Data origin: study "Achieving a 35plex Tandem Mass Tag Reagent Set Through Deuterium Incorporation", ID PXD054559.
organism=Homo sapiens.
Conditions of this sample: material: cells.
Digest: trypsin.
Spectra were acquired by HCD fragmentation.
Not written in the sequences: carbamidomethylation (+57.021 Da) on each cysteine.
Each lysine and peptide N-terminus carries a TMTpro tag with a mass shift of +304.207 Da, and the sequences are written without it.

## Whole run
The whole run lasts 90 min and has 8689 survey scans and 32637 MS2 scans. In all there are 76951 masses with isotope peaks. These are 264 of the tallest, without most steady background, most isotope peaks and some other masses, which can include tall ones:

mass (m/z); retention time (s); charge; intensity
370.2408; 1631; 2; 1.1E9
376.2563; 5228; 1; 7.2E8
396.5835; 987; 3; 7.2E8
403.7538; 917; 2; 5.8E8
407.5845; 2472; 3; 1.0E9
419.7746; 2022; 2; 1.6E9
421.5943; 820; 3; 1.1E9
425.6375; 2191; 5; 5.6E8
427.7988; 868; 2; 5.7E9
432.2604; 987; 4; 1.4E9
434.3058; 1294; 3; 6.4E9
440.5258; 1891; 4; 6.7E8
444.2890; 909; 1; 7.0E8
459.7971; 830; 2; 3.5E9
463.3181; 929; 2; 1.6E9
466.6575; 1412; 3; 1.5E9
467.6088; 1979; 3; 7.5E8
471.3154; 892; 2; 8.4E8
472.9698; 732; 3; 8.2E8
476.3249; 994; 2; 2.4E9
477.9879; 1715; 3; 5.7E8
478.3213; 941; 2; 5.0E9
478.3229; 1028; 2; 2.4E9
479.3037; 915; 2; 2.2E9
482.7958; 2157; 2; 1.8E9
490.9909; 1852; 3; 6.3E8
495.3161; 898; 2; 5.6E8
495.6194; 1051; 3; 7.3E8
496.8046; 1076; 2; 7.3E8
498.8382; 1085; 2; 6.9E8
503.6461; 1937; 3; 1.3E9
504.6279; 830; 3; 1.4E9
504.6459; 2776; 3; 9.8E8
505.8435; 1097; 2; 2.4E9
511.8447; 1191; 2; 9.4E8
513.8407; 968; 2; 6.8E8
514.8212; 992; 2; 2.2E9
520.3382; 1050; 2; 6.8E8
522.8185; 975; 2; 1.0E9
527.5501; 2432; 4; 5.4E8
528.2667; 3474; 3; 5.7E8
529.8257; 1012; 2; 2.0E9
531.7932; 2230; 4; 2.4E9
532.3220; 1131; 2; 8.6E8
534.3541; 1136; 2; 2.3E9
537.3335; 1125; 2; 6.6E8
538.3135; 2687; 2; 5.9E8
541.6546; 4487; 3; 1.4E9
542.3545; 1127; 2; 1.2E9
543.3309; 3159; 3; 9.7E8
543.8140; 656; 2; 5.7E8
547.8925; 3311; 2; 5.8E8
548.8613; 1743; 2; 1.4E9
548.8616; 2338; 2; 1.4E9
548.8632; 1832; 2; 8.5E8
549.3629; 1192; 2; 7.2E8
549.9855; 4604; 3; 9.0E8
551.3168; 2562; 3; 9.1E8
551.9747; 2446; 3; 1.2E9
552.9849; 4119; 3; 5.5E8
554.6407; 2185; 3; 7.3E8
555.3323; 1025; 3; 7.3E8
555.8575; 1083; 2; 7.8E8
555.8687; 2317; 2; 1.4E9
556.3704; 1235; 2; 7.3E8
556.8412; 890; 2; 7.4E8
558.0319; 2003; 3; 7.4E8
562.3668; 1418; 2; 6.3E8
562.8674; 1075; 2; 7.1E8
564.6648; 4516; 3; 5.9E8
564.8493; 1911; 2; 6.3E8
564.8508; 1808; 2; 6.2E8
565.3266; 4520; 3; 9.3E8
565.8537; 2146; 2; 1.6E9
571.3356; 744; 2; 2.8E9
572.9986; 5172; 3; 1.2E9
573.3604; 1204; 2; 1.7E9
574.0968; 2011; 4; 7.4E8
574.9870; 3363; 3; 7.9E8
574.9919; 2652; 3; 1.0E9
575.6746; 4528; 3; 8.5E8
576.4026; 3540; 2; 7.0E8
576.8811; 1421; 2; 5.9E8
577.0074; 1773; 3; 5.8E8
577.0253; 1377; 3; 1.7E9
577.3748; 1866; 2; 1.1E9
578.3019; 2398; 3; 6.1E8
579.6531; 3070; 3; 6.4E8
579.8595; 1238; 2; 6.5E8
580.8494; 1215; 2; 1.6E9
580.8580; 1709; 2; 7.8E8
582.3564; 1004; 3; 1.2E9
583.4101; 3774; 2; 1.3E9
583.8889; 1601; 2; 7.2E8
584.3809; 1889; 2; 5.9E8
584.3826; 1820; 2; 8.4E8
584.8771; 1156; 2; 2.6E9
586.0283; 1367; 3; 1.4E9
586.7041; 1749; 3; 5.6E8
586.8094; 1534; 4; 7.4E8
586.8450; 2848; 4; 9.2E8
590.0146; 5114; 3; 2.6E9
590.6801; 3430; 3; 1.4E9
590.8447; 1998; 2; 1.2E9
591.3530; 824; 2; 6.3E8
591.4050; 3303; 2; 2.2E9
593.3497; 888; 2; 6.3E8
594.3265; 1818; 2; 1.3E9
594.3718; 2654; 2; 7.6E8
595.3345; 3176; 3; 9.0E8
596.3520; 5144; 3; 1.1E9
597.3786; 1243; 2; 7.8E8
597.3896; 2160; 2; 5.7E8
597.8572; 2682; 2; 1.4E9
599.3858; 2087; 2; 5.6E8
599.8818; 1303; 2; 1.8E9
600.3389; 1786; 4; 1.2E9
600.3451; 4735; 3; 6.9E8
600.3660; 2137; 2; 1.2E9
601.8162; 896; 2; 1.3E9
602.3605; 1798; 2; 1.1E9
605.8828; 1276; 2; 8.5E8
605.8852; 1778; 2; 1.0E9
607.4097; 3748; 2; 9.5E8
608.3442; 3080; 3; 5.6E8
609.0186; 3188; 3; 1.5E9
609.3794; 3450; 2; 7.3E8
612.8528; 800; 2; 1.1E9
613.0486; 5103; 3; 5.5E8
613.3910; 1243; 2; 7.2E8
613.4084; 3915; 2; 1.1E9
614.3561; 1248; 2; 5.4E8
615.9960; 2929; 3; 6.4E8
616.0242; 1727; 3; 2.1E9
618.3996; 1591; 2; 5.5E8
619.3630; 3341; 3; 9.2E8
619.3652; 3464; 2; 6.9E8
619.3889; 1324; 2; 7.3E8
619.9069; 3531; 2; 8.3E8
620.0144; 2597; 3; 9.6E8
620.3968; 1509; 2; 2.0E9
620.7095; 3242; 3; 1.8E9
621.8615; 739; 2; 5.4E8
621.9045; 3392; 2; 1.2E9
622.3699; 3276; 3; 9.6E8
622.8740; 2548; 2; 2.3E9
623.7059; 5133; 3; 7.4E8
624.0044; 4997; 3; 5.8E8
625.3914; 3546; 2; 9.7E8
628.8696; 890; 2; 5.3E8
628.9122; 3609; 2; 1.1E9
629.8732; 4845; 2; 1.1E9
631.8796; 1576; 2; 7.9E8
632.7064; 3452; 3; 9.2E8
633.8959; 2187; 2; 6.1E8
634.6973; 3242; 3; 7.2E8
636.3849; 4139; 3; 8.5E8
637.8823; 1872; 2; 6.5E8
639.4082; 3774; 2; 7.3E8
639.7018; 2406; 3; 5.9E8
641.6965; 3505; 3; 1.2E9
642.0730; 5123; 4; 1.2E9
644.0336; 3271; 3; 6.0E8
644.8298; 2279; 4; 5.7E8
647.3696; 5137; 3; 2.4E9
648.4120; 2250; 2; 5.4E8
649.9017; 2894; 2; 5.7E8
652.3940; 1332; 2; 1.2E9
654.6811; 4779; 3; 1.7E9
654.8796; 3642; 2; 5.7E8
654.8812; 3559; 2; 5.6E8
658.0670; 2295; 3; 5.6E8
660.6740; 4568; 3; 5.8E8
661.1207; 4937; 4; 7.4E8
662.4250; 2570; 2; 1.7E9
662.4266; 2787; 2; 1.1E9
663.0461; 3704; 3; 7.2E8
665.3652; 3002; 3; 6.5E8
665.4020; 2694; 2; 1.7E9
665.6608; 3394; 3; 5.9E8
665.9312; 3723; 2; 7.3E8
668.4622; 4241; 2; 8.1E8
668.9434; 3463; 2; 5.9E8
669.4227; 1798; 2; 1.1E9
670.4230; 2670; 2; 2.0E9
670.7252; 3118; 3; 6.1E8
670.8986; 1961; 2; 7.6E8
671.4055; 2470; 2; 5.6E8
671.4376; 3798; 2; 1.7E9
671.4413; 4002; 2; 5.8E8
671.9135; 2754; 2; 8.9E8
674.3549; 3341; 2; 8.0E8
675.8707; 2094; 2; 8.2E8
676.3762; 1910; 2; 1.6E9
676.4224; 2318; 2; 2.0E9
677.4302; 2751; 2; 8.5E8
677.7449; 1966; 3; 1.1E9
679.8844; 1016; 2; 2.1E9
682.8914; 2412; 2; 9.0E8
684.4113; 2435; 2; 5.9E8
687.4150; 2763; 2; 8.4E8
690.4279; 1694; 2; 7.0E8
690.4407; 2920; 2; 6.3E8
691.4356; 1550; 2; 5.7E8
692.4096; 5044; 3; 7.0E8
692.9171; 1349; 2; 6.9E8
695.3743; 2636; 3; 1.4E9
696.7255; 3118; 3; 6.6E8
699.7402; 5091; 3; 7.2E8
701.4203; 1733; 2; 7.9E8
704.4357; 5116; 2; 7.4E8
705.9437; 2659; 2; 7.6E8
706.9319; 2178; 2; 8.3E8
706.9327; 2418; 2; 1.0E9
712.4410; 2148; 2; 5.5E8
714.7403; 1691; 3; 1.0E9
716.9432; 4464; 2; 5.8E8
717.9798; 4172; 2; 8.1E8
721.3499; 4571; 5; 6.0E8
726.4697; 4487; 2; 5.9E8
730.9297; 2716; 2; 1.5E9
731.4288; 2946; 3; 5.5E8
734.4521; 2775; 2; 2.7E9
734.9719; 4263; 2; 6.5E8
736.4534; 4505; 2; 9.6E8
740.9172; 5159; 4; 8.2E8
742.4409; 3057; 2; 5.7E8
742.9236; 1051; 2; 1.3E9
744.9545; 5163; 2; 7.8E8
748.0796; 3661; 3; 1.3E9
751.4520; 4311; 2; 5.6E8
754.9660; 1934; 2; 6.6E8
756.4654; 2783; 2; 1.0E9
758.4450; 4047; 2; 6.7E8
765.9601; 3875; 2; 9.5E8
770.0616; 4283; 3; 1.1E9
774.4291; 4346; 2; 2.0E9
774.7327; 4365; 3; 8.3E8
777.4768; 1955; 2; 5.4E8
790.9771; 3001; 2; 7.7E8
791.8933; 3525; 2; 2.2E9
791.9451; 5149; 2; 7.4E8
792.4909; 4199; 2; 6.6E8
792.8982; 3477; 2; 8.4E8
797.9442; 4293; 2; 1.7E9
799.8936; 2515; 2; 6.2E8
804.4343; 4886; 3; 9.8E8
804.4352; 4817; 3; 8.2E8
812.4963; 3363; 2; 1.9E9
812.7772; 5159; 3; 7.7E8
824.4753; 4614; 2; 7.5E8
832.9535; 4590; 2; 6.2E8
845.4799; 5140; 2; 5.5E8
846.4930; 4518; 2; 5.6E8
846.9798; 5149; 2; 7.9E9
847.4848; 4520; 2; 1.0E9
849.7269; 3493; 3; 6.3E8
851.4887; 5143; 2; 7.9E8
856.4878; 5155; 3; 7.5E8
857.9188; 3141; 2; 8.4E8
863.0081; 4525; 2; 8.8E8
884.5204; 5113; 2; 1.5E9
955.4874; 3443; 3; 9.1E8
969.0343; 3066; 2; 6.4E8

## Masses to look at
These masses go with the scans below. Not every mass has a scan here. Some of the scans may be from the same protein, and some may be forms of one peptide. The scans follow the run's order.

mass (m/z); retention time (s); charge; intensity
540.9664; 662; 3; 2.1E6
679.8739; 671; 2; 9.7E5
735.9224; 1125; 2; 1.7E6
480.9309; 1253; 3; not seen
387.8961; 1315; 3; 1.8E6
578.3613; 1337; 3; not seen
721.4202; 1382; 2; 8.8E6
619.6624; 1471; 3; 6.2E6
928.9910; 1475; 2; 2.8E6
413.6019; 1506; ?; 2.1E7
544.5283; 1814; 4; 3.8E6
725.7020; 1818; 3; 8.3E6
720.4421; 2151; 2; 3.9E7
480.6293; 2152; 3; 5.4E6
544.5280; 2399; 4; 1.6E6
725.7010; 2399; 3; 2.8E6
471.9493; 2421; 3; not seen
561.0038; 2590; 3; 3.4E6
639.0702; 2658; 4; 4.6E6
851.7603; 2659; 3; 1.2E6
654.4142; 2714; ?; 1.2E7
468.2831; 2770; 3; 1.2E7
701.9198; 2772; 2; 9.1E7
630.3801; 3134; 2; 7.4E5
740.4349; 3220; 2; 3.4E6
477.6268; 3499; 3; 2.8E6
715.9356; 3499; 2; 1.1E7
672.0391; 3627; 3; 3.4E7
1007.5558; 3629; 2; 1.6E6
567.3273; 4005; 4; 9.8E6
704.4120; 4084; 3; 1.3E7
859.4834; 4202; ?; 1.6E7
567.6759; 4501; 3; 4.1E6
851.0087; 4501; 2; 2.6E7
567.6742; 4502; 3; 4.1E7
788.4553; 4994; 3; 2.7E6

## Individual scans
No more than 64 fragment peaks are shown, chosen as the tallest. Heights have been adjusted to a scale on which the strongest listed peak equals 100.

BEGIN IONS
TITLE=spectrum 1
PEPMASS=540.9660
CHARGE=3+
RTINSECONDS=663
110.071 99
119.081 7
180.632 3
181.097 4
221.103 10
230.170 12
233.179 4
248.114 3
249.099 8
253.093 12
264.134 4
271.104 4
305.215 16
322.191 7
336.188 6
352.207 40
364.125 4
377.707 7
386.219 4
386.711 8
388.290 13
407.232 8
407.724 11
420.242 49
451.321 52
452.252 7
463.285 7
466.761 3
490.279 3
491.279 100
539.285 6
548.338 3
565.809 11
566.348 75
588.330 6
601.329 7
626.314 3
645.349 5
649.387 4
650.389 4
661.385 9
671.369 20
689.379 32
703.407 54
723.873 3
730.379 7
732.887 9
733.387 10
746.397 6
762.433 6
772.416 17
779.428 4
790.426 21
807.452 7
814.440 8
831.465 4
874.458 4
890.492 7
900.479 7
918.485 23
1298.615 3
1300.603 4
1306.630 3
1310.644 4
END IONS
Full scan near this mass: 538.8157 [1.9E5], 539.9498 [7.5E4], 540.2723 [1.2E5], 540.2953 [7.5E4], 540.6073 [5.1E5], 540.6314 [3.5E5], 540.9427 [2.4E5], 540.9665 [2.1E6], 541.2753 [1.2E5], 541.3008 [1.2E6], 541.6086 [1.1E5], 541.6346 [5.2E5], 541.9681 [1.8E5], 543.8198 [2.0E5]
Peptide candidates:
  DAPTTQHDK 0.99
Peak annotations: {"b2": 491.28, "Imm-H": 110.07, "y2": 566.35, "y3": 703.41, "y1": 451.32, "b1": 420.24, "y3 2+": 352.21, "b4": 689.38, "b6": 918.49, "b5": 790.43, "b4-H2O": 671.37, "b5-H2O": 772.42, "cleaved tag": 305.22, "int(HD)": 253.09, "y4-NH3 2+": 407.72, "y7 2+": 565.81, "a4": 661.39, "y4-H2O 2+": 407.23, "y4-NH3": 814.44, "a2": 463.29, "a6": 890.49, "y8 2+": 601.33, "b6-H2O": 900.48, "a5": 762.43, "b3": 588.33, "y4": 831.47, "y5 2+": 466.76, "y2-H2O": 548.34}

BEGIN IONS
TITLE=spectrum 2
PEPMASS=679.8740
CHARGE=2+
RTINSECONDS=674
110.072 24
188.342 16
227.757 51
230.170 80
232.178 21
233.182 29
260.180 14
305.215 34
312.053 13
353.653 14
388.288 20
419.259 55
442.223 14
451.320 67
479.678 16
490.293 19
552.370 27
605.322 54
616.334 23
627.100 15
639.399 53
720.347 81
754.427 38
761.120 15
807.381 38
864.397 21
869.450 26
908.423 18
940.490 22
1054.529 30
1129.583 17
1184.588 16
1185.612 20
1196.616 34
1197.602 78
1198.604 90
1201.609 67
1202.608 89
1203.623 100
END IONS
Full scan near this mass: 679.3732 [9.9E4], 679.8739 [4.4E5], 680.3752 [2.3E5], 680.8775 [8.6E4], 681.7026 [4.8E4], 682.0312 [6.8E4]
Peptide candidates:
  NADDSTK 0.99
Peak annotations: {"b4": 720.35, "y1": 451.32, "b1": 419.26, "b3": 605.32, "y3": 639.40, "y4": 754.43, "b5": 807.38, "cleaved tag": 305.22, "y2": 552.37, "y5": 869.45, "y6": 940.49, "b2": 490.29, "b6": 908.42}

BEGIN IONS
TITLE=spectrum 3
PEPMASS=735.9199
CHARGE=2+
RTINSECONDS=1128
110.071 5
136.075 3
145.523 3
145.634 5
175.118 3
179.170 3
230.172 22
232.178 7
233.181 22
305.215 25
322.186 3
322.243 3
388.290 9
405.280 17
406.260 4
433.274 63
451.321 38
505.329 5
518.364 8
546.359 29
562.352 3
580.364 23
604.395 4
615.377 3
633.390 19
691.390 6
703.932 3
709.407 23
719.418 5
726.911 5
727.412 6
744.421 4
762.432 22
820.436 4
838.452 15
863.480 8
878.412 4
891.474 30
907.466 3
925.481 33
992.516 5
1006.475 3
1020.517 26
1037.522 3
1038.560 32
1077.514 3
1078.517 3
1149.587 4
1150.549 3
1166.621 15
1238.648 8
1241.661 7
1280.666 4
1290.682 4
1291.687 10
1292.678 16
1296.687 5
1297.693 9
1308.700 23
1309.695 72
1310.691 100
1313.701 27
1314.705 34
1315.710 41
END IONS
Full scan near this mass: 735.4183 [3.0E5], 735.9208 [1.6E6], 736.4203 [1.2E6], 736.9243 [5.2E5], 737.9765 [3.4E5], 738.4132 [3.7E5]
Peptide candidates:
  QLSEEEK 0.99
Peak annotations: {"b1": 433.27, "y1": 451.32, "y5": 925.48, "y6": 1038.56, "b5": 891.47, "b2": 546.36, "b6": 1020.52, "cleaved tag": 305.22, "y2": 580.36, "y3": 709.41, "b4": 762.43, "b3": 633.39, "a1": 405.28, "y4": 838.45, "a5": 863.48, "a2": 518.36, "precursor-NH3 2+": 727.41, "y3-H2O": 691.39, "precursor-H2O 2+": 726.91, "y4-H2O": 820.44, "b4-H2O": 744.42, "y2-H2O": 562.35, "b3-H2O": 615.38, "y5-H2O": 907.47}

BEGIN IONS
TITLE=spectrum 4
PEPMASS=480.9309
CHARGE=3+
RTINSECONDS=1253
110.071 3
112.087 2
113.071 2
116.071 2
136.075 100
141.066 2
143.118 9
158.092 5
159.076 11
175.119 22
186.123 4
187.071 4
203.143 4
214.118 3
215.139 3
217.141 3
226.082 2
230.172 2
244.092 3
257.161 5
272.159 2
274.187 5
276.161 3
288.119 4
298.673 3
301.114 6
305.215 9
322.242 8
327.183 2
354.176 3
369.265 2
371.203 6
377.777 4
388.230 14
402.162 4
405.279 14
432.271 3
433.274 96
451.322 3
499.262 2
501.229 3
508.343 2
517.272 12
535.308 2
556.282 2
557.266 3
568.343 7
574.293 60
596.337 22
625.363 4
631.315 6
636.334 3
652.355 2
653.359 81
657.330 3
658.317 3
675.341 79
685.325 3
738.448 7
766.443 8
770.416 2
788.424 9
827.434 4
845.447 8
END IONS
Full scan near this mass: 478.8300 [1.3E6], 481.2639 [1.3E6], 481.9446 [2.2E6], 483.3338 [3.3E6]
Peptide candidates:
  QYGITGENVR 0.99
Peak annotations: {"Imm-Y": 136.08, "b1": 433.27, "b3": 653.36, "y6": 675.34, "y5": 574.29, "b2": 596.34, "y1": 175.12, "y3": 388.23, "a1": 405.28, "y4": 517.27, "int(TG)": 159.08, "cleaved tag": 305.22, "y7": 788.42, "y8": 845.45, "b4": 766.44, "a2": 568.34, "a4": 738.45, "int(GEN)": 301.11, "y3-NH3": 371.20, "y2": 274.19, "y2-NH3": 257.16, "y1-NH3": 158.09, "int(GE)": 187.07, "int(TGEN)": 402.16, "a3": 625.36, "y8-H2O": 827.43, "int(NV-CO)": 186.12, "int(TGE)": 288.12, "y6-NH3": 658.32, "int(EN)": 244.09, "y5-NH3": 557.27, "int(IT)": 215.14, "y6-H2O": 657.33, "b3-NH3": 636.33, "int(NV)": 214.12, "int(TG-H2O)": 141.07, "y4-H2O": 499.26, "y7-H2O": 770.42, "Imm-R-NH3": 112.09, "int(GIT)": 272.16, "y5-H2O": 556.28, "int(EN-H2O)": 226.08}

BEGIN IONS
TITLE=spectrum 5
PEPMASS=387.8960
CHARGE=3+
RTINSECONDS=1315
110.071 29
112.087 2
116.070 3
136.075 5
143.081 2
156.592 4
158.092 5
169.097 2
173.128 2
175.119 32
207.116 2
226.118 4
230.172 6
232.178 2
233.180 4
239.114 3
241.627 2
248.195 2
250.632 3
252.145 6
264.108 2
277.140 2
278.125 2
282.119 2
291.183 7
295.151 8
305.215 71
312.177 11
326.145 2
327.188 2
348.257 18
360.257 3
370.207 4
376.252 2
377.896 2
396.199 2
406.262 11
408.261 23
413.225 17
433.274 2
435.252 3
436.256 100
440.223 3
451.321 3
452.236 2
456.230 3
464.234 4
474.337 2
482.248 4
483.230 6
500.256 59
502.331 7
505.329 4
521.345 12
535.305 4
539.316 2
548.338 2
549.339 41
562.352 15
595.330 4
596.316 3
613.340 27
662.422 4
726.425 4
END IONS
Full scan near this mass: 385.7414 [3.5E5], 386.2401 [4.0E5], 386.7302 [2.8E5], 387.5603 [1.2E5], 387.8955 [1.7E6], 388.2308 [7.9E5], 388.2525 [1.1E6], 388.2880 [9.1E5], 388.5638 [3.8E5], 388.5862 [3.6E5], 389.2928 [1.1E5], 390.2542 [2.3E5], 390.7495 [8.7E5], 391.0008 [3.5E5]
Peptide candidates:
  MILSTHR 0.99
Peak annotations: {"b1": 436.26, "cleaved tag": 305.22, "y4": 500.26, "b2": 549.34, "y1": 175.12, "Imm-H": 110.07, "y5": 613.34, "a1": 408.26, "y3": 413.23, "a2": 521.35, "y2": 312.18, "y2-NH3": 295.15, "y4-NH3": 483.23, "y1-NH3": 158.09, "y2 2+": 156.59, "b3": 662.42, "y4-H2O": 482.25, "y6": 726.43, "y5-H2O": 595.33, "y4 2+": 250.63, "int(TH)": 239.11, "y5-NH3": 596.32, "y3-NH3": 396.20, "y3 2+": 207.12, "y4-H2O 2+": 241.63, "int(STH)": 326.15, "Imm-R-NH3": 112.09}

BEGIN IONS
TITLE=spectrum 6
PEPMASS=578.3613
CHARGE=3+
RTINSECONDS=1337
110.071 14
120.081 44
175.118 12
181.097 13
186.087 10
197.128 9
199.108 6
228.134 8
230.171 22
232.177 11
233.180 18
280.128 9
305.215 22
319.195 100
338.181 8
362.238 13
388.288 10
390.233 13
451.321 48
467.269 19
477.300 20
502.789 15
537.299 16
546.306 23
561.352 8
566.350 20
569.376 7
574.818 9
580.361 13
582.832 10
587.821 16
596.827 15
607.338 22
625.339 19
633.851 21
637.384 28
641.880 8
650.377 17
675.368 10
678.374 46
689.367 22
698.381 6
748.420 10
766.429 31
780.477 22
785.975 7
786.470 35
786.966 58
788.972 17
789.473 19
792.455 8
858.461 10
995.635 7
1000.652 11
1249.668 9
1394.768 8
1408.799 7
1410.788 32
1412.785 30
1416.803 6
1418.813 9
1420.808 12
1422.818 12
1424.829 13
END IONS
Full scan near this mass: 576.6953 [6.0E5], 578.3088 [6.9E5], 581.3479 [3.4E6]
Peptide candidates:
  KTDSIEK 0.85
Peak annotations: {"y1": 451.32, "y4": 780.48, "cleaved tag": 305.22, "b3 2+": 477.30, "y2": 580.36, "b6 2+": 641.88}

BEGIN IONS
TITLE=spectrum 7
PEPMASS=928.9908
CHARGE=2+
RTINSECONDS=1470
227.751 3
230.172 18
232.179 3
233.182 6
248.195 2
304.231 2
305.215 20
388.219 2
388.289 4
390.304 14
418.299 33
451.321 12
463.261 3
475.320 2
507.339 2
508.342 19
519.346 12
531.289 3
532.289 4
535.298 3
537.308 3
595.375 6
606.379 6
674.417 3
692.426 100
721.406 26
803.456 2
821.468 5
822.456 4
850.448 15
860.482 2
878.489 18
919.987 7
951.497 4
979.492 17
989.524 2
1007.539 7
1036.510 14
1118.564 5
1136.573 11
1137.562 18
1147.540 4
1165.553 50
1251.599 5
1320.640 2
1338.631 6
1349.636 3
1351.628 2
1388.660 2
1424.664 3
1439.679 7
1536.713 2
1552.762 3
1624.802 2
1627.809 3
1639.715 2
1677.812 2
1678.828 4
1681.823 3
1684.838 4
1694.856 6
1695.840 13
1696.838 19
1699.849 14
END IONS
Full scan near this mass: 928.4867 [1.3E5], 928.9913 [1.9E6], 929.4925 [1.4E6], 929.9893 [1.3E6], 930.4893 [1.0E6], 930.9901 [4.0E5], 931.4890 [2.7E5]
Peptide candidates:
  LTSDEEGEPSGK 0.99
Peak annotations: {"y4": 692.43, "b8": 1165.55, "b1": 418.30, "b4": 721.41, "cleaved tag": 305.22, "y2": 508.34, "y6": 878.49, "a8": 1137.56, "b6": 979.49, "b5": 850.45, "a1": 390.30, "b7": 1036.51, "b2": 519.35, "y1": 451.32, "y8": 1136.57, "y11": 1439.68, "precursor-H2O 2+": 919.99, "y7": 1007.54, "y3": 595.38, "b3": 606.38, "y10": 1338.63, "y5": 821.47, "y8-H2O": 1118.56, "y9": 1251.60, "a6": 951.50, "b8-H2O": 1147.54, "a5": 822.46, "y4-H2O": 674.42, "b10": 1349.64, "y5-H2O": 803.46, "y7-H2O": 989.52, "b11-H2O": 1388.66, "y6-H2O": 860.48}

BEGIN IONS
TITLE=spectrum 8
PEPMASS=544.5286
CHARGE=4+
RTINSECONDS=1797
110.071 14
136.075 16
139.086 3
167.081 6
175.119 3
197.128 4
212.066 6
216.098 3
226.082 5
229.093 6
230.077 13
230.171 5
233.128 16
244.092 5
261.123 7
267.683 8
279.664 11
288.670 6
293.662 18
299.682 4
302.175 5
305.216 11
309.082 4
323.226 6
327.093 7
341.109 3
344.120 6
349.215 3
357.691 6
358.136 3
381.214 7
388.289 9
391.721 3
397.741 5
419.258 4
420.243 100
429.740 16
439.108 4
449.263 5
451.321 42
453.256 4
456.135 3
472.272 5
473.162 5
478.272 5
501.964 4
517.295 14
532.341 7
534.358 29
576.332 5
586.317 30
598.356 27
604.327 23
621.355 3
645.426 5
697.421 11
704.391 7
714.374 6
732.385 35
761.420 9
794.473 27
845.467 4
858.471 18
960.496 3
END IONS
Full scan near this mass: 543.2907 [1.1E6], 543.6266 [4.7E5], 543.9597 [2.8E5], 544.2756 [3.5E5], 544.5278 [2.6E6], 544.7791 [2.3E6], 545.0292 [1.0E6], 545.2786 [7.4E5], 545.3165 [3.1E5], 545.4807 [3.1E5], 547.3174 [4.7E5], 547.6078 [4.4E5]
Peptide candidates:
  DPSQIDNNEPYM(ox)K 0.99
Peak annotations: {"b1": 420.24, "y1": 451.32, "b4": 732.39, "b3-H2O": 586.32, "y2-CH4SO": 534.36, "y4-CH4SO": 794.47, "y2": 598.36, "b3": 604.33, "y4": 858.47, "Imm-Y": 136.08, "y4 2+": 429.74, "int(PY-CO)": 233.13, "b2": 517.30, "int(DN)": 230.08, "cleaved tag": 305.22, "y3-CH4SO": 697.42, "y3": 761.42, "y2-CH4SO 2+": 267.68, "int(PY)": 261.12, "y3 2+": 381.21, "a4": 704.39, "int(NN)": 229.09, "int(DNN)": 344.12, "b4-H2O": 714.37, "y4-CH4SO 2+": 397.74, "a3": 576.33, "int(NE)": 244.09, "int(NE-H2O)": 226.08, "int(DNNE)": 473.16, "b5": 845.47, "y2 2+": 299.68, "int(NNE)": 358.14, "int(SQ)": 216.10, "b6": 960.50, "y3-CH4SO 2+": 349.22}

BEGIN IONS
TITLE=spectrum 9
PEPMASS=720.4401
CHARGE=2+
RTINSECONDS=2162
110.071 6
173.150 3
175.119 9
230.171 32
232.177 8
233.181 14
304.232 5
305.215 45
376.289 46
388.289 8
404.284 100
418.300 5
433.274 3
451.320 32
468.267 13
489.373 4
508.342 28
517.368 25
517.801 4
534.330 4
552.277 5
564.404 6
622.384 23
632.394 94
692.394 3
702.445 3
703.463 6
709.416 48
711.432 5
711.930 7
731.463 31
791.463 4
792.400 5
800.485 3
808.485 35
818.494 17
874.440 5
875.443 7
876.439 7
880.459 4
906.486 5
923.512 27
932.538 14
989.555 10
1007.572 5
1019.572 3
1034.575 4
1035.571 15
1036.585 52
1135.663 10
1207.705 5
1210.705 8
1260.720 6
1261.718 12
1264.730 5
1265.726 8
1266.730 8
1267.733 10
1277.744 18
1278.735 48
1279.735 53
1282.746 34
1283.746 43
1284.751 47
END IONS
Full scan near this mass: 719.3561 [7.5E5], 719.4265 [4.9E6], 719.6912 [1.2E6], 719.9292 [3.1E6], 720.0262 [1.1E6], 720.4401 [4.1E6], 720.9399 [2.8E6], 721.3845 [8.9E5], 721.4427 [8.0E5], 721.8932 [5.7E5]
Peptide candidates:
  VIDVSNGK 0.99
Peak annotations: {"b1": 404.28, "b3": 632.39, "y4": 709.42, "a1": 376.29, "cleaved tag": 305.22, "y5": 808.49, "y1": 451.32, "b4": 731.46, "y2": 508.34, "y6": 923.51, "b2": 517.37, "y3": 622.38, "b5": 818.49, "b6": 932.54, "b7": 989.56, "precursor-NH3 2+": 711.93, "a4": 703.46, "precursor-H2O 2+": 711.43, "y6-NH3": 906.49, "a2": 489.37, "y5-NH3": 791.46, "y4-NH3": 692.39, "b5-H2O": 800.49, "y7-NH3": 1019.57}

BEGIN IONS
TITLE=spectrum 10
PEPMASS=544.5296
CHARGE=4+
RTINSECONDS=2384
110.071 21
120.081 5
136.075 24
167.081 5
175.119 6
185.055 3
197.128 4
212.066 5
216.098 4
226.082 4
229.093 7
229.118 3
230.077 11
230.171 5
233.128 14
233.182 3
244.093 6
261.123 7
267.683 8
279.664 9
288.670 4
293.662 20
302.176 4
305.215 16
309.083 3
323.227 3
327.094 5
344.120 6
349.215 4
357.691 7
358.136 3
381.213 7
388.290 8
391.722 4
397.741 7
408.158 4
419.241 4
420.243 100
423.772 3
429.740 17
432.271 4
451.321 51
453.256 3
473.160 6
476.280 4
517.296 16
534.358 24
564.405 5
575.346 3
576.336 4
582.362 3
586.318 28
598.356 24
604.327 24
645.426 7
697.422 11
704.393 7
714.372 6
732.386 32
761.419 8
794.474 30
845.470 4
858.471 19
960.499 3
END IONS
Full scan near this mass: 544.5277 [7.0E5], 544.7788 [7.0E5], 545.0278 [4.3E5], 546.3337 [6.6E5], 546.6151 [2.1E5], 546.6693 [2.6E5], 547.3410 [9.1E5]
Same precursor as scan 8, but 10 min later. Recurring here: that scan's b5, b6, y1, y2, y3, y3 2+, y4 and y4 2+.
Peptide candidates:
  DPSQIDNNEPYM(ox)K 0.99
Peak annotations: {"b1": 420.24, "y1": 451.32, "b4": 732.39, "y4-CH4SO": 794.47, "b3-H2O": 586.32, "Imm-Y": 136.08, "b3": 604.33, "y2": 598.36, "y2-CH4SO": 534.36, "y4": 858.47, "y4 2+": 429.74, "b2": 517.30, "cleaved tag": 305.22, "int(PY-CO)": 233.13, "y3-CH4SO": 697.42, "int(DN)": 230.08, "y3": 761.42, "y4-CH4SO 2+": 397.74, "int(PY)": 261.12, "a4": 704.39, "int(NN)": 229.09, "y3 2+": 381.21, "int(DNNE)": 473.16, "int(DNN)": 344.12, "int(NE)": 244.09, "b4-H2O": 714.37, "a3": 576.34, "int(NE-H2O)": 226.08, "b5": 845.47, "int(SQ)": 216.10, "y3-CH4SO 2+": 349.22, "int(PYM(ox))": 408.16, "b6": 960.50, "int(ID)": 229.12, "int(NNE)": 358.14}

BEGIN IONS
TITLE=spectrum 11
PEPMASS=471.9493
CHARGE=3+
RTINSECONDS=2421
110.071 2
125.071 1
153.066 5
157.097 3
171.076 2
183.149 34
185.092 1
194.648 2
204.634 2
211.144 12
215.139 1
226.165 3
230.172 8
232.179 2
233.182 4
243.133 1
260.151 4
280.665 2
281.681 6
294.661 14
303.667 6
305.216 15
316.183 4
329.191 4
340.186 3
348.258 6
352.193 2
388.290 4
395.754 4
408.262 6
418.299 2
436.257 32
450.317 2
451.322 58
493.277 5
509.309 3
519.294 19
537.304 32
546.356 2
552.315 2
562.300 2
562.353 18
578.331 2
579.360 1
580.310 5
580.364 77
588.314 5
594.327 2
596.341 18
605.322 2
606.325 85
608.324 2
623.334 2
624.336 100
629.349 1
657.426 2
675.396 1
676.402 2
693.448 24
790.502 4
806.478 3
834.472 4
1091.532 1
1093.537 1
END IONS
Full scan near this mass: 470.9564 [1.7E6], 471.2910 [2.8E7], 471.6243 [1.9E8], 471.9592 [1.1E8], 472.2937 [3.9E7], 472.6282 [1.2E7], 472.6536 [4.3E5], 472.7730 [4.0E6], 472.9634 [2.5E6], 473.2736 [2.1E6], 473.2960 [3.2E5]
Peptide candidates:
  MTSPLEK 0.98
Peak annotations: {"b3": 624.34, "b3-H2O": 606.33, "y2": 580.36, "y1": 451.32, "int(PL-CO)": 183.15, "b2": 537.30, "b1": 436.26, "y3": 693.45, "b2-H2O": 519.29, "y2-H2O": 562.35, "a3": 596.34, "cleaved tag": 305.22, "int(PL)": 211.14, "y2-H2O 2+": 281.68, "a1": 408.26, "b5": 834.47, "y4 2+": 395.75, "y4": 790.50, "y1 2+": 226.17, "a2": 509.31, "a5": 806.48, "int(SP-CO)": 157.10, "int(PLE)": 340.19, "int(LE)": 243.13, "int(SP)": 185.09, "int(LE-CO)": 215.14}

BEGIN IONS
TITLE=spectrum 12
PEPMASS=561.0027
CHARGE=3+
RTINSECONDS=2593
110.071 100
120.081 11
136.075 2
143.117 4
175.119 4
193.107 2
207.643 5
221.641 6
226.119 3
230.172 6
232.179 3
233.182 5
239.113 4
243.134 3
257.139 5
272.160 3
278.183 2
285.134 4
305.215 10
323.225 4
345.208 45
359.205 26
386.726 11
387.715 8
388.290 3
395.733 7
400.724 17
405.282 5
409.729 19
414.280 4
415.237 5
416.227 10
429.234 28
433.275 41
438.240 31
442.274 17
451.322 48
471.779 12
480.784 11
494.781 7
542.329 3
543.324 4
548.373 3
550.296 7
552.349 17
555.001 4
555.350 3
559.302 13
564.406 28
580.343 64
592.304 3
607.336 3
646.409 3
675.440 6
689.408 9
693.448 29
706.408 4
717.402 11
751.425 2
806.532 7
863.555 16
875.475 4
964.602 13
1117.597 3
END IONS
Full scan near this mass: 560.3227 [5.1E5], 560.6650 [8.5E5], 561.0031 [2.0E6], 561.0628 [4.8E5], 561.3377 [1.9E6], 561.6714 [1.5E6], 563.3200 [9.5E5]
Peptide candidates:
  QFHTGIEIK 0.99
Peak annotations: {"Imm-H": 110.07, "b2": 580.34, "y1": 451.32, "b1": 433.28, "b5 2+": 438.24, "y3": 693.45, "y2": 564.41, "b5-H2O 2+": 429.23, "b3 2+": 359.21, "b4 2+": 409.73, "a2": 552.35, "b4-H2O 2+": 400.72, "y5": 863.56, "b7 2+": 559.30, "y6": 964.60, "b3": 717.40, "Imm-F": 120.08, "cleaved tag": 305.22, "a3": 689.41, "y4": 806.53, "b6 2+": 494.78, "b7-H2O 2+": 550.30, "y3-H2O": 675.44, "int(FH-CO)": 257.14, "a1": 405.28, "int(FH)": 285.13, "int(HT)": 239.11, "b5": 875.48, "precursor-H2O 3+": 555.00, "int(TGI)": 272.16, "b7": 1117.60, "b8-NH3 2+": 607.34, "y7-H2O 2+": 542.33, "int(IE)": 243.13}

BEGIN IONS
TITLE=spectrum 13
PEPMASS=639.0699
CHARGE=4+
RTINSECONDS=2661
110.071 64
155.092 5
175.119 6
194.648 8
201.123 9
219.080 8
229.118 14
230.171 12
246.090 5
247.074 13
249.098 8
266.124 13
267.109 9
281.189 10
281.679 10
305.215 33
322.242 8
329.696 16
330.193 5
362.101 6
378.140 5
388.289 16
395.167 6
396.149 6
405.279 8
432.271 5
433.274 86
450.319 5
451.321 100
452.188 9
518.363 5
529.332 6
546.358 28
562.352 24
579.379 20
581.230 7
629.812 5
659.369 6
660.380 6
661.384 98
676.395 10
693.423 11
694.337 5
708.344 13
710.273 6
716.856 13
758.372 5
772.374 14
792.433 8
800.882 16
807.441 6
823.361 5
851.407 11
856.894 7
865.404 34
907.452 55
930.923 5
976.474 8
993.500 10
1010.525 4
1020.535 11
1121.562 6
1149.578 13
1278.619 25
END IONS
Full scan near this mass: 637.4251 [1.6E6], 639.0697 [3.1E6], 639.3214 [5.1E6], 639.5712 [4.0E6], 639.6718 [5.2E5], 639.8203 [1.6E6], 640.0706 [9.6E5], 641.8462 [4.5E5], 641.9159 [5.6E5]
Peptide candidates:
  QLDMDLEEHQGEMNQK 0.99
Peak annotations: {"y1": 451.32, "b3": 661.38, "b1": 433.27, "Imm-H": 110.07, "b5": 907.45, "b12 2+": 865.40, "cleaved tag": 305.22, "b2": 546.36, "b8": 1278.62, "y2-NH3": 562.35, "y2": 579.38, "b11 2+": 800.88, "int(LD)": 229.12, "b10 2+": 772.37, "int(HQ)": 266.12, "b7": 1149.58, "int(DM)": 247.07, "b9 2+": 708.34, "y3": 693.42, "b6": 1020.54, "y6-NH3": 993.50, "y3-NH3": 676.40, "y2-NH3 2+": 281.68, "int(EH)": 267.11, "int(LD-CO)": 201.12, "int(EHQG)": 452.19, "a1": 405.28, "int(DM-CO)": 219.08, "int(EH-H2O)": 249.10, "b12-NH3 2+": 856.89, "int(EHQ)": 395.17, "int(EEH)": 396.15, "b2-NH3": 529.33, "int(DMD)": 362.10, "y7-NH3": 1121.56, "y4-NH3": 807.44, "y9-NH3 2+": 694.34, "int(EEH-H2O)": 378.14, "int(MN)": 246.09, "y8-NH3 2+": 629.81, "b13 2+": 930.92, "a2": 518.36, "y6": 1010.53}

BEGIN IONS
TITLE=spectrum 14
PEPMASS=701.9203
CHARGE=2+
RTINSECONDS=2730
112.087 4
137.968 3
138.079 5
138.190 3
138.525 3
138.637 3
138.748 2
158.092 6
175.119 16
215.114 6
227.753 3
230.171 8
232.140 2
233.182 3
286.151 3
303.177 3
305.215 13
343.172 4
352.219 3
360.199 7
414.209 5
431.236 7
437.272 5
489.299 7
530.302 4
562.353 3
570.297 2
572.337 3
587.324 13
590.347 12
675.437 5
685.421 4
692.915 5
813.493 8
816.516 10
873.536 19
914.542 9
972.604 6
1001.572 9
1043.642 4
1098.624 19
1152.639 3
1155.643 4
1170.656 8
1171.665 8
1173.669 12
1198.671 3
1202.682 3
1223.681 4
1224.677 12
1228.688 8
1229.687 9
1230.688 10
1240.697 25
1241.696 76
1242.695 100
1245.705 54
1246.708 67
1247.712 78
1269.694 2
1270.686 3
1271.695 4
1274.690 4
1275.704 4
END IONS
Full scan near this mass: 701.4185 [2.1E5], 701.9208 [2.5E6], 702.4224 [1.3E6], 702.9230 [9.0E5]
Peptide candidates:
  PSTIIGVAGAGR 0.99
Peak annotations: {"b6": 873.54, "y1": 175.12, "y7": 587.32, "cleaved tag": 305.22, "b3": 590.35, "b5": 816.52, "y11": 1001.57, "y10": 914.54, "y9": 813.49, "y5": 431.24, "b2": 489.30, "y4": 360.20, "y1-NH3": 158.09, "b7": 972.60, "y2-NH3": 215.11, "y5-NH3": 414.21, "precursor-H2O 2+": 692.92, "y4-NH3": 343.17, "Imm-R-NH3": 112.09, "y6": 530.30, "b4-H2O": 685.42, "b8": 1043.64, "b3-H2O": 572.34, "y3": 303.18, "y3-NH3": 286.15, "a3": 562.35, "y7-NH3": 570.30, "y2": 232.14}

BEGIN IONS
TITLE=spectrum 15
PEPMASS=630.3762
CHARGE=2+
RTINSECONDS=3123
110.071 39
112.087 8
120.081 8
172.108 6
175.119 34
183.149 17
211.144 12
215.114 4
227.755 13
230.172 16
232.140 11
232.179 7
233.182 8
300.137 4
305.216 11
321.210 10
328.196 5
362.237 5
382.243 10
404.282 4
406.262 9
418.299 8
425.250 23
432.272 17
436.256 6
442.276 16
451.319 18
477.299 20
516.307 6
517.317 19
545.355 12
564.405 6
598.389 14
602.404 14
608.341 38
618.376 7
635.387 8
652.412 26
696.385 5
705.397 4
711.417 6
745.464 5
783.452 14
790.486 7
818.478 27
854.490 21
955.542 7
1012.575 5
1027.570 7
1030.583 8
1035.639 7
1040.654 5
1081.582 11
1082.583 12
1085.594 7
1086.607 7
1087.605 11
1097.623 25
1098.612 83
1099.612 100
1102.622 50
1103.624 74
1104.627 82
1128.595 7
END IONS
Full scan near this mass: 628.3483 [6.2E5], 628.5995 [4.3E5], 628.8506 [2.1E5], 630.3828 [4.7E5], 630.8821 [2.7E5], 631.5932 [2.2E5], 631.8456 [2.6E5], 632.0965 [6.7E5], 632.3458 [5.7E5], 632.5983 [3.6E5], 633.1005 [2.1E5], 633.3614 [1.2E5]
Peptide candidates:
  TAMPLPIGR 0.99
Peak annotations: {"b3": 608.34, "y1": 175.12, "b5": 818.48, "y6": 652.41, "y4-NH3": 425.25, "y8": 854.49, "b2": 477.30, "y4": 442.28, "y7": 783.45, "cleaved tag": 305.22, "y2": 232.14, "b1": 406.26, "Imm-R-NH3": 112.09, "y6-NH3": 635.39, "a5": 790.49, "y3-NH3": 328.20, "b4": 705.40, "int(AMP)": 300.14, "y2-NH3": 215.11}

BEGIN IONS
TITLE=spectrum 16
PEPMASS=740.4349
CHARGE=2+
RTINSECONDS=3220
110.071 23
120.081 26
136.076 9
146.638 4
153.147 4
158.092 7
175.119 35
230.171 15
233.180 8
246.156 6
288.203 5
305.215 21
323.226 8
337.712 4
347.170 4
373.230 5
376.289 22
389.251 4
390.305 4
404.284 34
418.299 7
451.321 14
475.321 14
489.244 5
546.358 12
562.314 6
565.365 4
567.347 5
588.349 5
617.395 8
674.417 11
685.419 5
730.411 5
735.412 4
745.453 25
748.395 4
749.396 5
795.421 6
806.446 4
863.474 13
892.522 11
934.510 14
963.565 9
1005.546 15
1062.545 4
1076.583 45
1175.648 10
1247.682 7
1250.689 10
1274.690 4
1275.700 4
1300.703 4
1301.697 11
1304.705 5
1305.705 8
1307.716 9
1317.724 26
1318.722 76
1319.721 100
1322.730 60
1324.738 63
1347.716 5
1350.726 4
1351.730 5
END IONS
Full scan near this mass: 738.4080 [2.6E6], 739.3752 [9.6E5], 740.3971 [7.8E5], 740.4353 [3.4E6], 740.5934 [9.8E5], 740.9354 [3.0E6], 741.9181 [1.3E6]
Peptide candidates:
  VAAAGAFAQTLR 0.99
Peak annotations: {"y11": 1076.58, "y1": 175.12, "b1": 404.28, "Imm-F": 120.08, "b6": 745.45, "a1": 376.29, "cleaved tag": 305.22, "y10": 1005.55, "b2": 475.32, "y9": 934.51, "y8": 863.47, "b3": 546.36, "b7": 892.52, "b5": 674.42, "b10-NH3": 1175.65, "b8": 963.57, "b4": 617.40, "y1-NH3": 158.09, "y2": 288.20, "y5": 588.35, "int(FAQ)": 347.17, "y7": 806.45, "y6": 735.41, "y3": 389.25}

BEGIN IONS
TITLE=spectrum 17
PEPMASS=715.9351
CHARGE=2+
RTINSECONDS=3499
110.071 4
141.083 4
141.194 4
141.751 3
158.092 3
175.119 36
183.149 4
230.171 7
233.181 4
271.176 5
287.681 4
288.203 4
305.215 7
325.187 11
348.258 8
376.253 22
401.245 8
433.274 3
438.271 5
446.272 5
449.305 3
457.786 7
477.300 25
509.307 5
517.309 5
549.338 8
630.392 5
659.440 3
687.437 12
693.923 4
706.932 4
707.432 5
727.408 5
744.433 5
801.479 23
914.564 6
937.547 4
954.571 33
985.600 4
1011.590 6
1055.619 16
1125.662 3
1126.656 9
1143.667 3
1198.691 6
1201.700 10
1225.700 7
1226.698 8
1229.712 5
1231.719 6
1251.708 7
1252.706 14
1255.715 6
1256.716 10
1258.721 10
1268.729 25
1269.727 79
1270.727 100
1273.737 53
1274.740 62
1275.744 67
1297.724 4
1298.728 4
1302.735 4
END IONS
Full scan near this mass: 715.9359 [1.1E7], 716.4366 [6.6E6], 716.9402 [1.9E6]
Peptide candidates:
  ATPINLASAIR 0.99
Peak annotations: {"y1": 175.12, "y9": 954.57, "b2": 477.30, "b5": 801.48, "b1": 376.25, "y10": 1055.62, "b4": 687.44, "int(PIN)": 325.19, "a1": 348.26, "cleaved tag": 305.22, "b6": 914.56, "y6": 630.39, "y5": 517.31, "y7": 744.43, "y4": 446.27, "int(PINL)": 438.27, "y2-NH3": 271.18, "y7-NH3": 727.41, "int(PINLA)": 509.31, "precursor-H2O 2+ 13C": 707.43, "y9-NH3": 937.55, "precursor-H2O 2+": 706.93, "y2": 288.20, "b7": 985.60, "a2": 449.31, "y1-NH3": 158.09, "b9-H2O": 1125.66, "a4": 659.44, "b9": 1143.67}

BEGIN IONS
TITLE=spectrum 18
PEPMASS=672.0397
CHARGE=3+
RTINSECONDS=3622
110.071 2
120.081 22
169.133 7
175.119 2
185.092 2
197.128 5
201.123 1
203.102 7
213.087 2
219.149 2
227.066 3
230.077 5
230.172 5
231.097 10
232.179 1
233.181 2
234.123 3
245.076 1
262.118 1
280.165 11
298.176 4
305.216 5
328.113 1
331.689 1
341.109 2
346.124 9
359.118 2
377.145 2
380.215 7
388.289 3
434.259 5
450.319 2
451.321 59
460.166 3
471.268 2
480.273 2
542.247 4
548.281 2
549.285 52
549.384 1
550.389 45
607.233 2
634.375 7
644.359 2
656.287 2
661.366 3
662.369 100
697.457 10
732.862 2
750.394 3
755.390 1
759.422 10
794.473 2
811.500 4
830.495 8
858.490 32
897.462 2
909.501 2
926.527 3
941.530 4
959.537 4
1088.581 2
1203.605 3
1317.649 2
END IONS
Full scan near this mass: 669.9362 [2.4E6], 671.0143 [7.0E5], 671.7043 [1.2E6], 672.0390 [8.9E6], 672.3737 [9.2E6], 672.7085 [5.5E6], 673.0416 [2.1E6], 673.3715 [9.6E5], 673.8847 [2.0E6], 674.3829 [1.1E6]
Peptide candidates:
  EDLPVTEDNFVK 0.99
Peak annotations: {"b3": 662.37, "y1": 451.32, "b2": 549.29, "y2": 550.39, "b5": 858.49, "Imm-F": 120.08, "int(PVT-H2O)": 280.17, "int(TE)": 231.10, "b4": 759.42, "y3": 697.46, "int(TED)": 346.12, "a5": 830.50, "a3": 634.38, "int(PV-CO)": 169.13, "int(TE-CO)": 203.10, "cleaved tag": 305.22, "int(DN)": 230.08, "b1": 434.26, "int(PV)": 197.13, "b6": 959.54, "b6-H2O": 941.53, "int(PVT)": 298.18, "int(PVTED)": 542.25, "y4": 811.50, "b8": 1203.61, "int(NF-CO)": 234.12, "int(ED-H2O)": 227.07, "int(TEDN)": 460.17, "y5": 926.53, "int(EDN-H2O)": 341.11, "int(TE-H2O)": 213.09, "b3-H2O": 644.36, "int(DNF)": 377.15, "y5-NH3": 909.50, "b9": 1317.65, "int(EDN)": 359.12, "b7": 1088.58, "y4-NH3": 794.47, "int(PVTEDN)": 656.29, "int(NF)": 262.12, "int(TED-H2O)": 328.11, "int(ED)": 245.08, "int(VT)": 201.12}

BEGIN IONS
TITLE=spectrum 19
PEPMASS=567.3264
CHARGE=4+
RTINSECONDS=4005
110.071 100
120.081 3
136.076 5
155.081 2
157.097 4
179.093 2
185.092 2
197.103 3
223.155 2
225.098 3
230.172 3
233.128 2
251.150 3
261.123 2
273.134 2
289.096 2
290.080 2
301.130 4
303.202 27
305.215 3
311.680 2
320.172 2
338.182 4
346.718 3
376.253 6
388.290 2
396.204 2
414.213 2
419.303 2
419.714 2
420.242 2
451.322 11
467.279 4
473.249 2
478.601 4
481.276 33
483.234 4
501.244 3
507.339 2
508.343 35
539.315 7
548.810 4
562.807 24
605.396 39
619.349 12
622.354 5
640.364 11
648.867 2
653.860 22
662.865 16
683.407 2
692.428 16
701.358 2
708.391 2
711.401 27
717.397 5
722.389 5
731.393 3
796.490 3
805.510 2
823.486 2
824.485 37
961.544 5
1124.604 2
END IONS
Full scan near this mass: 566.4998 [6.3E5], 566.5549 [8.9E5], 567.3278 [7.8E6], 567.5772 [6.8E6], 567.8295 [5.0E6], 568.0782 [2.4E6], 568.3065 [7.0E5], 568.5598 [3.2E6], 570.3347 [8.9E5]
Peptide candidates:
  AYTALHYLSHLSPGK 0.99
Peak annotations: {"Imm-H": 110.07, "y3": 605.40, "b5": 824.49, "y2": 508.34, "b6 2+": 481.28, "y3 2+": 303.20, "b4": 711.40, "b7 2+": 562.81, "b9-H2O 2+": 653.86, "b9 2+": 662.87, "y4": 692.43, "b8 2+": 619.35, "y1": 451.32, "b3": 640.36, "b2": 539.32, "b1": 376.25, "Imm-Y": 136.08, "b6": 961.54, "b3-H2O": 622.35, "b10-H2O 2+": 722.39, "int(SP-CO)": 157.10, "int(LSH)": 338.18, "int(HY)": 301.13, "int(SH-CO)": 197.10, "int(LH)": 251.15, "int(HYLS)": 501.24, "int(SH)": 225.10, "cleaved tag": 305.22, "a5": 796.49, "b10 2+": 731.39, "y4 2+": 346.72, "y5": 805.51, "int(LHY)": 414.21, "a4": 683.41, "int(SP)": 185.09, "int(HY-CO)": 273.13, "int(LSH-H2O)": 320.17, "int(PG)": 155.08, "b7": 1124.60, "int(LH-CO)": 223.16}

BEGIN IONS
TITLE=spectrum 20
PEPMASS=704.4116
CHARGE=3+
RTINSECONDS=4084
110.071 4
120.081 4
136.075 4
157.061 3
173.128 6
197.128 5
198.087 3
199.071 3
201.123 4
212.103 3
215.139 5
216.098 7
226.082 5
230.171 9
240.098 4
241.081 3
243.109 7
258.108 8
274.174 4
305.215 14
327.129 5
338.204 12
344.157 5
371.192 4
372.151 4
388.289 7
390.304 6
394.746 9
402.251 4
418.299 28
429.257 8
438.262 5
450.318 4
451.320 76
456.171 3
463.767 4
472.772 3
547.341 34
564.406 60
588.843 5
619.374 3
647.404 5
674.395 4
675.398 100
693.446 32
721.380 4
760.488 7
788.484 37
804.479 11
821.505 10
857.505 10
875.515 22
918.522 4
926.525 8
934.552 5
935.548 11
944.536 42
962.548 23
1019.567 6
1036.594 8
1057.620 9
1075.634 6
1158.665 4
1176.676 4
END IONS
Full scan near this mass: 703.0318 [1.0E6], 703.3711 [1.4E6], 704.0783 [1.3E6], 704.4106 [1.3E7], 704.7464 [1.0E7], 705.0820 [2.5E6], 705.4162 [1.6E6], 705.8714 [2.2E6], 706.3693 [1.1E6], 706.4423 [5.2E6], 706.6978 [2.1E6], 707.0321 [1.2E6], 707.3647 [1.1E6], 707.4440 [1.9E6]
Peptide candidates:
  IEQISSITNQELK 0.99
Peak annotations: {"b3": 675.40, "y1": 451.32, "y2": 564.41, "b6-H2O": 944.54, "b4": 788.48, "b2": 547.34, "y3": 693.45, "b1": 418.30, "b6": 962.55, "b5": 875.52, "cleaved tag": 305.22, "y5": 935.55, "y4-NH3": 804.48, "b5-H2O": 857.51, "y4": 821.51, "b7-H2O": 1057.62, "y6": 1036.59, "int(EQ)": 258.11, "a4": 760.49, "int(TN)": 216.10, "int(NQ)": 243.11, "int(IS-CO)": 173.13, "a1": 390.30, "b7": 1075.63, "y6-NH3": 1019.57, "int(IT-H2O)": 197.13, "a3": 647.40, "a6": 934.55, "int(IT)": 215.14, "int(TNQ)": 344.16, "y5-NH3": 918.52, "y4-H2O 2+": 402.25, "int(EQI)": 371.19, "int(IS)": 201.12, "b8-H2O": 1158.67, "int(EQ-H2O)": 240.10, "int(NQE)": 372.15, "b8": 1176.68, "int(TN-H2O)": 198.09}

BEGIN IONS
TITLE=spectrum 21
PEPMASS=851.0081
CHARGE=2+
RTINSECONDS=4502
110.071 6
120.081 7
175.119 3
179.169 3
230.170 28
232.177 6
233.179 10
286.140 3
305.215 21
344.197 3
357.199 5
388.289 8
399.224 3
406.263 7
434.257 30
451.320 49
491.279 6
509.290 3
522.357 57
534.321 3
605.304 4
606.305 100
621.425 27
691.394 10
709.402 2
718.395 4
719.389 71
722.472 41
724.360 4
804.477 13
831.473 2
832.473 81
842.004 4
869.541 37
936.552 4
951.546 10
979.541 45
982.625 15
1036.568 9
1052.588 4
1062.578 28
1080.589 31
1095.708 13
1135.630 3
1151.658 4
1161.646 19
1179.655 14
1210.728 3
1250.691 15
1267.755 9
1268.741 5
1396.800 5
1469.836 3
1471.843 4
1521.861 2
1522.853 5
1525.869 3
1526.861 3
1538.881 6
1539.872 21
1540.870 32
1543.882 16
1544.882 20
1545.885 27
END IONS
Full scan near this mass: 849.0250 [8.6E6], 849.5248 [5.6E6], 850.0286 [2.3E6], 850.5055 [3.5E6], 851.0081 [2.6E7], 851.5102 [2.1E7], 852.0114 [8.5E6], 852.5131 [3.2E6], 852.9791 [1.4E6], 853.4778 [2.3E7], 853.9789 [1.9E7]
Peptide candidates:
  EGDLLFTVAK 0.99
Peak annotations: {"b3": 606.31, "b5": 832.47, "b4": 719.39, "y2": 522.36, "y1": 451.32, "b6": 979.54, "y4": 722.47, "y5": 869.54, "b7": 1080.59, "b1": 434.26, "b7-H2O": 1062.58, "y3": 621.43, "cleaved tag": 305.22, "b8-H2O": 1161.65, "y6": 982.63, "b9": 1250.69, "b8": 1179.66, "y7": 1095.71, "a5": 804.48, "a6": 951.55, "a4": 691.39, "y9": 1267.76, "Imm-F": 120.08, "a1": 406.26, "b2": 491.28, "precursor-H2O 2+": 842.00, "a7": 1052.59, "a8": 1151.66, "int(GDLL)": 399.22, "y8": 1210.73, "int(GDL)": 286.14}

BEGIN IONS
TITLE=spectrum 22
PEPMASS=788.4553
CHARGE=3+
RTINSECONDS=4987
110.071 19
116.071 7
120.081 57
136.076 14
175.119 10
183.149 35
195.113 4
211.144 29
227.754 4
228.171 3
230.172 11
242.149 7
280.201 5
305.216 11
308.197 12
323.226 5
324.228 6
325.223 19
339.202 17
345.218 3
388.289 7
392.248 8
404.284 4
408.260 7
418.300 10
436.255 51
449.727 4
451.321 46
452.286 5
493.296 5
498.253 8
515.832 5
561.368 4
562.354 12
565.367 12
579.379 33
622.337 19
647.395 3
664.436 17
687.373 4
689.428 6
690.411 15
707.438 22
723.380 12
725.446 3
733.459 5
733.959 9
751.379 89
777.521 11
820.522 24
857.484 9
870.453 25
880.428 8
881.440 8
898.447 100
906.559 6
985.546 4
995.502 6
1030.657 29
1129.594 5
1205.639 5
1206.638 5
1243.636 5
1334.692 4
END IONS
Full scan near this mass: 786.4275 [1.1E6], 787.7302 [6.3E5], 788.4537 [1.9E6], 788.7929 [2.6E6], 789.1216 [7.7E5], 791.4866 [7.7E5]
Peptide candidates:
  STEEFPPLQPILQQK 0.99
Peak annotations: {"b5": 898.45, "b4": 751.38, "Imm-F": 120.08, "int(PPLQ)": 436.26, "y1": 451.32, "int(PL-CO)": 183.15, "y2": 579.38, "y6": 1030.66, "int(PL)": 211.14, "a5": 870.45, "y4": 820.52, "y3": 707.44, "b3": 622.34, "int(PLQ)": 339.20, "y3-NH3": 690.41, "int(PPL)": 308.20, "y2-NH3": 562.35, "cleaved tag": 305.22, "y10 2+ 13C": 733.96, "b1": 392.25, "int(LQ)": 242.15, "int(PIL)": 324.23, "b6": 995.50, "y3-H2O": 689.43, "y6 2+": 515.83, "b8 13C": 1206.64, "y10 2+": 733.46, "b2": 493.30, "b8": 1205.64, "int(LQPI)": 452.29, "y2-H2O": 561.37, "int(PP)": 195.11}

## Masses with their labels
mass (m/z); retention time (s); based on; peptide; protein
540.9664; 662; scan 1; DAPTTQHDK; WAPL
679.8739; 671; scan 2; NADDSTK; WAPL
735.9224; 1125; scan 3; QLSEEEK; LEO1 (or a close relative)
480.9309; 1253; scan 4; QYGITGENVR; CDK5RAP3
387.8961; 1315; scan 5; MILSTHR; IFT74
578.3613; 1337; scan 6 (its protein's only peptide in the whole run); KTDSIEK; ARHGAP26 (rests on one peptide)
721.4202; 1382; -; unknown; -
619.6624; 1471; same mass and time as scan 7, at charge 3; LTSDEEGEPSGK; LEO1
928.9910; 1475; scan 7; LTSDEEGEPSGK; LEO1
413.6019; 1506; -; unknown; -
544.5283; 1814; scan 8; DPSQIDNNEPYM(ox)K; EIF3I
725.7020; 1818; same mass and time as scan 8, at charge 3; DPSQIDNNEPYM(ox)K; EIF3I
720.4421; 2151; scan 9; VIDVSNGK; CRYZL1
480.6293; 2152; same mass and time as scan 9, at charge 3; VIDVSNGK; CRYZL1
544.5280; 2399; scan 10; DPSQIDNNEPYM(ox)K; EIF3I
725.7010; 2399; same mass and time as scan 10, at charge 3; DPSQIDNNEPYM(ox)K; EIF3I
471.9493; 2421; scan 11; MTSPLEK; ME2
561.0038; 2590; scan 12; QFHTGIEIK; AGO2
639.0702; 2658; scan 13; QLDMDLEEHQGEMNQK; IFT74
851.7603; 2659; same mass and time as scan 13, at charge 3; QLDMDLEEHQGEMNQK; IFT74
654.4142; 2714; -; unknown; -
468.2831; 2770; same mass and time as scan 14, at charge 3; PSTIIGVAGAGR; ME2
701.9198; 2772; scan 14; PSTIIGVAGAGR; ME2
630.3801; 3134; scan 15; TAMPLPIGR; AGO2
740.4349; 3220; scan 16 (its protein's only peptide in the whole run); VAAAGAFAQTLR; RFX1 (rests on one peptide)
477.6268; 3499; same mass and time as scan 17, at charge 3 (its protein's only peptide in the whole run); ATPINLASAIR; ELL (rests on one peptide)
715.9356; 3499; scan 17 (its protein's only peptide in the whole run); ATPINLASAIR; ELL (rests on one peptide)
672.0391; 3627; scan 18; EDLPVTEDNFVK; CRYZL1
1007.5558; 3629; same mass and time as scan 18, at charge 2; EDLPVTEDNFVK; CRYZL1
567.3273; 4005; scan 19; AYTALHYLSHLSPGK; CRYZL1
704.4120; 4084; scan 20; IEQISSITNQELK; IFT74
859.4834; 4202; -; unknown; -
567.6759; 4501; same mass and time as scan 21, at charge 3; EGDLLFTVAK; EIF3I
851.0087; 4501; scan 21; EGDLLFTVAK; EIF3I
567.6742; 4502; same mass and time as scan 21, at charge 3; EGDLLFTVAK; EIF3I
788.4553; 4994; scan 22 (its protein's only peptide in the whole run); STEEFPPLQPILQQK; ITGA4 (rests on one peptide)

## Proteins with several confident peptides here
- Scans 1 and 2: 2 peptides of Wings apart-like protein homolog (WAPL, Q7Z5K2). These scans cover residues 186-192 and 1060-1068 of its 1190 residues.
- Scans 3 and 7: 2 peptides of RNA polymerase-associated protein LEO1 (LEO1, Q8WVC0). These scans cover residues 203-209 and 628-639 of its 666 residues. 1 of the peptides could also come from a close relative.
- Scans 5, 13 and 20: 3 peptides of Intraflagellar transport protein 74 homolog (IFT74, Q96LB3). These scans cover residues 342-357, 407-419 and 506-512 of its 600 residues.
- Scans 8, 10 and 21: 2 peptides of Eukaryotic translation initiation factor 3 subunit I (EIF3I, Q13347). These scans cover residues 21-30 and 129-141 of its 325 residues.
- Scans 9, 18 and 19: 3 peptides of Quinone oxidoreductase-like protein 1 (CRYZL1, O95825). These scans cover residues 23-34, 132-146 and 195-202 of its 349 residues.
- Scans 11 and 14: 2 peptides of NAD-dependent malic enzyme, mitochondrial (ME2, P23368). These scans cover residues 75-81 and 386-397 of its 584 residues.
- Scans 12 and 15: 2 peptides of Protein argonaute-2 (AGO2, Q9UKV8). These scans cover residues 102-110 and 441-449 of its 859 residues.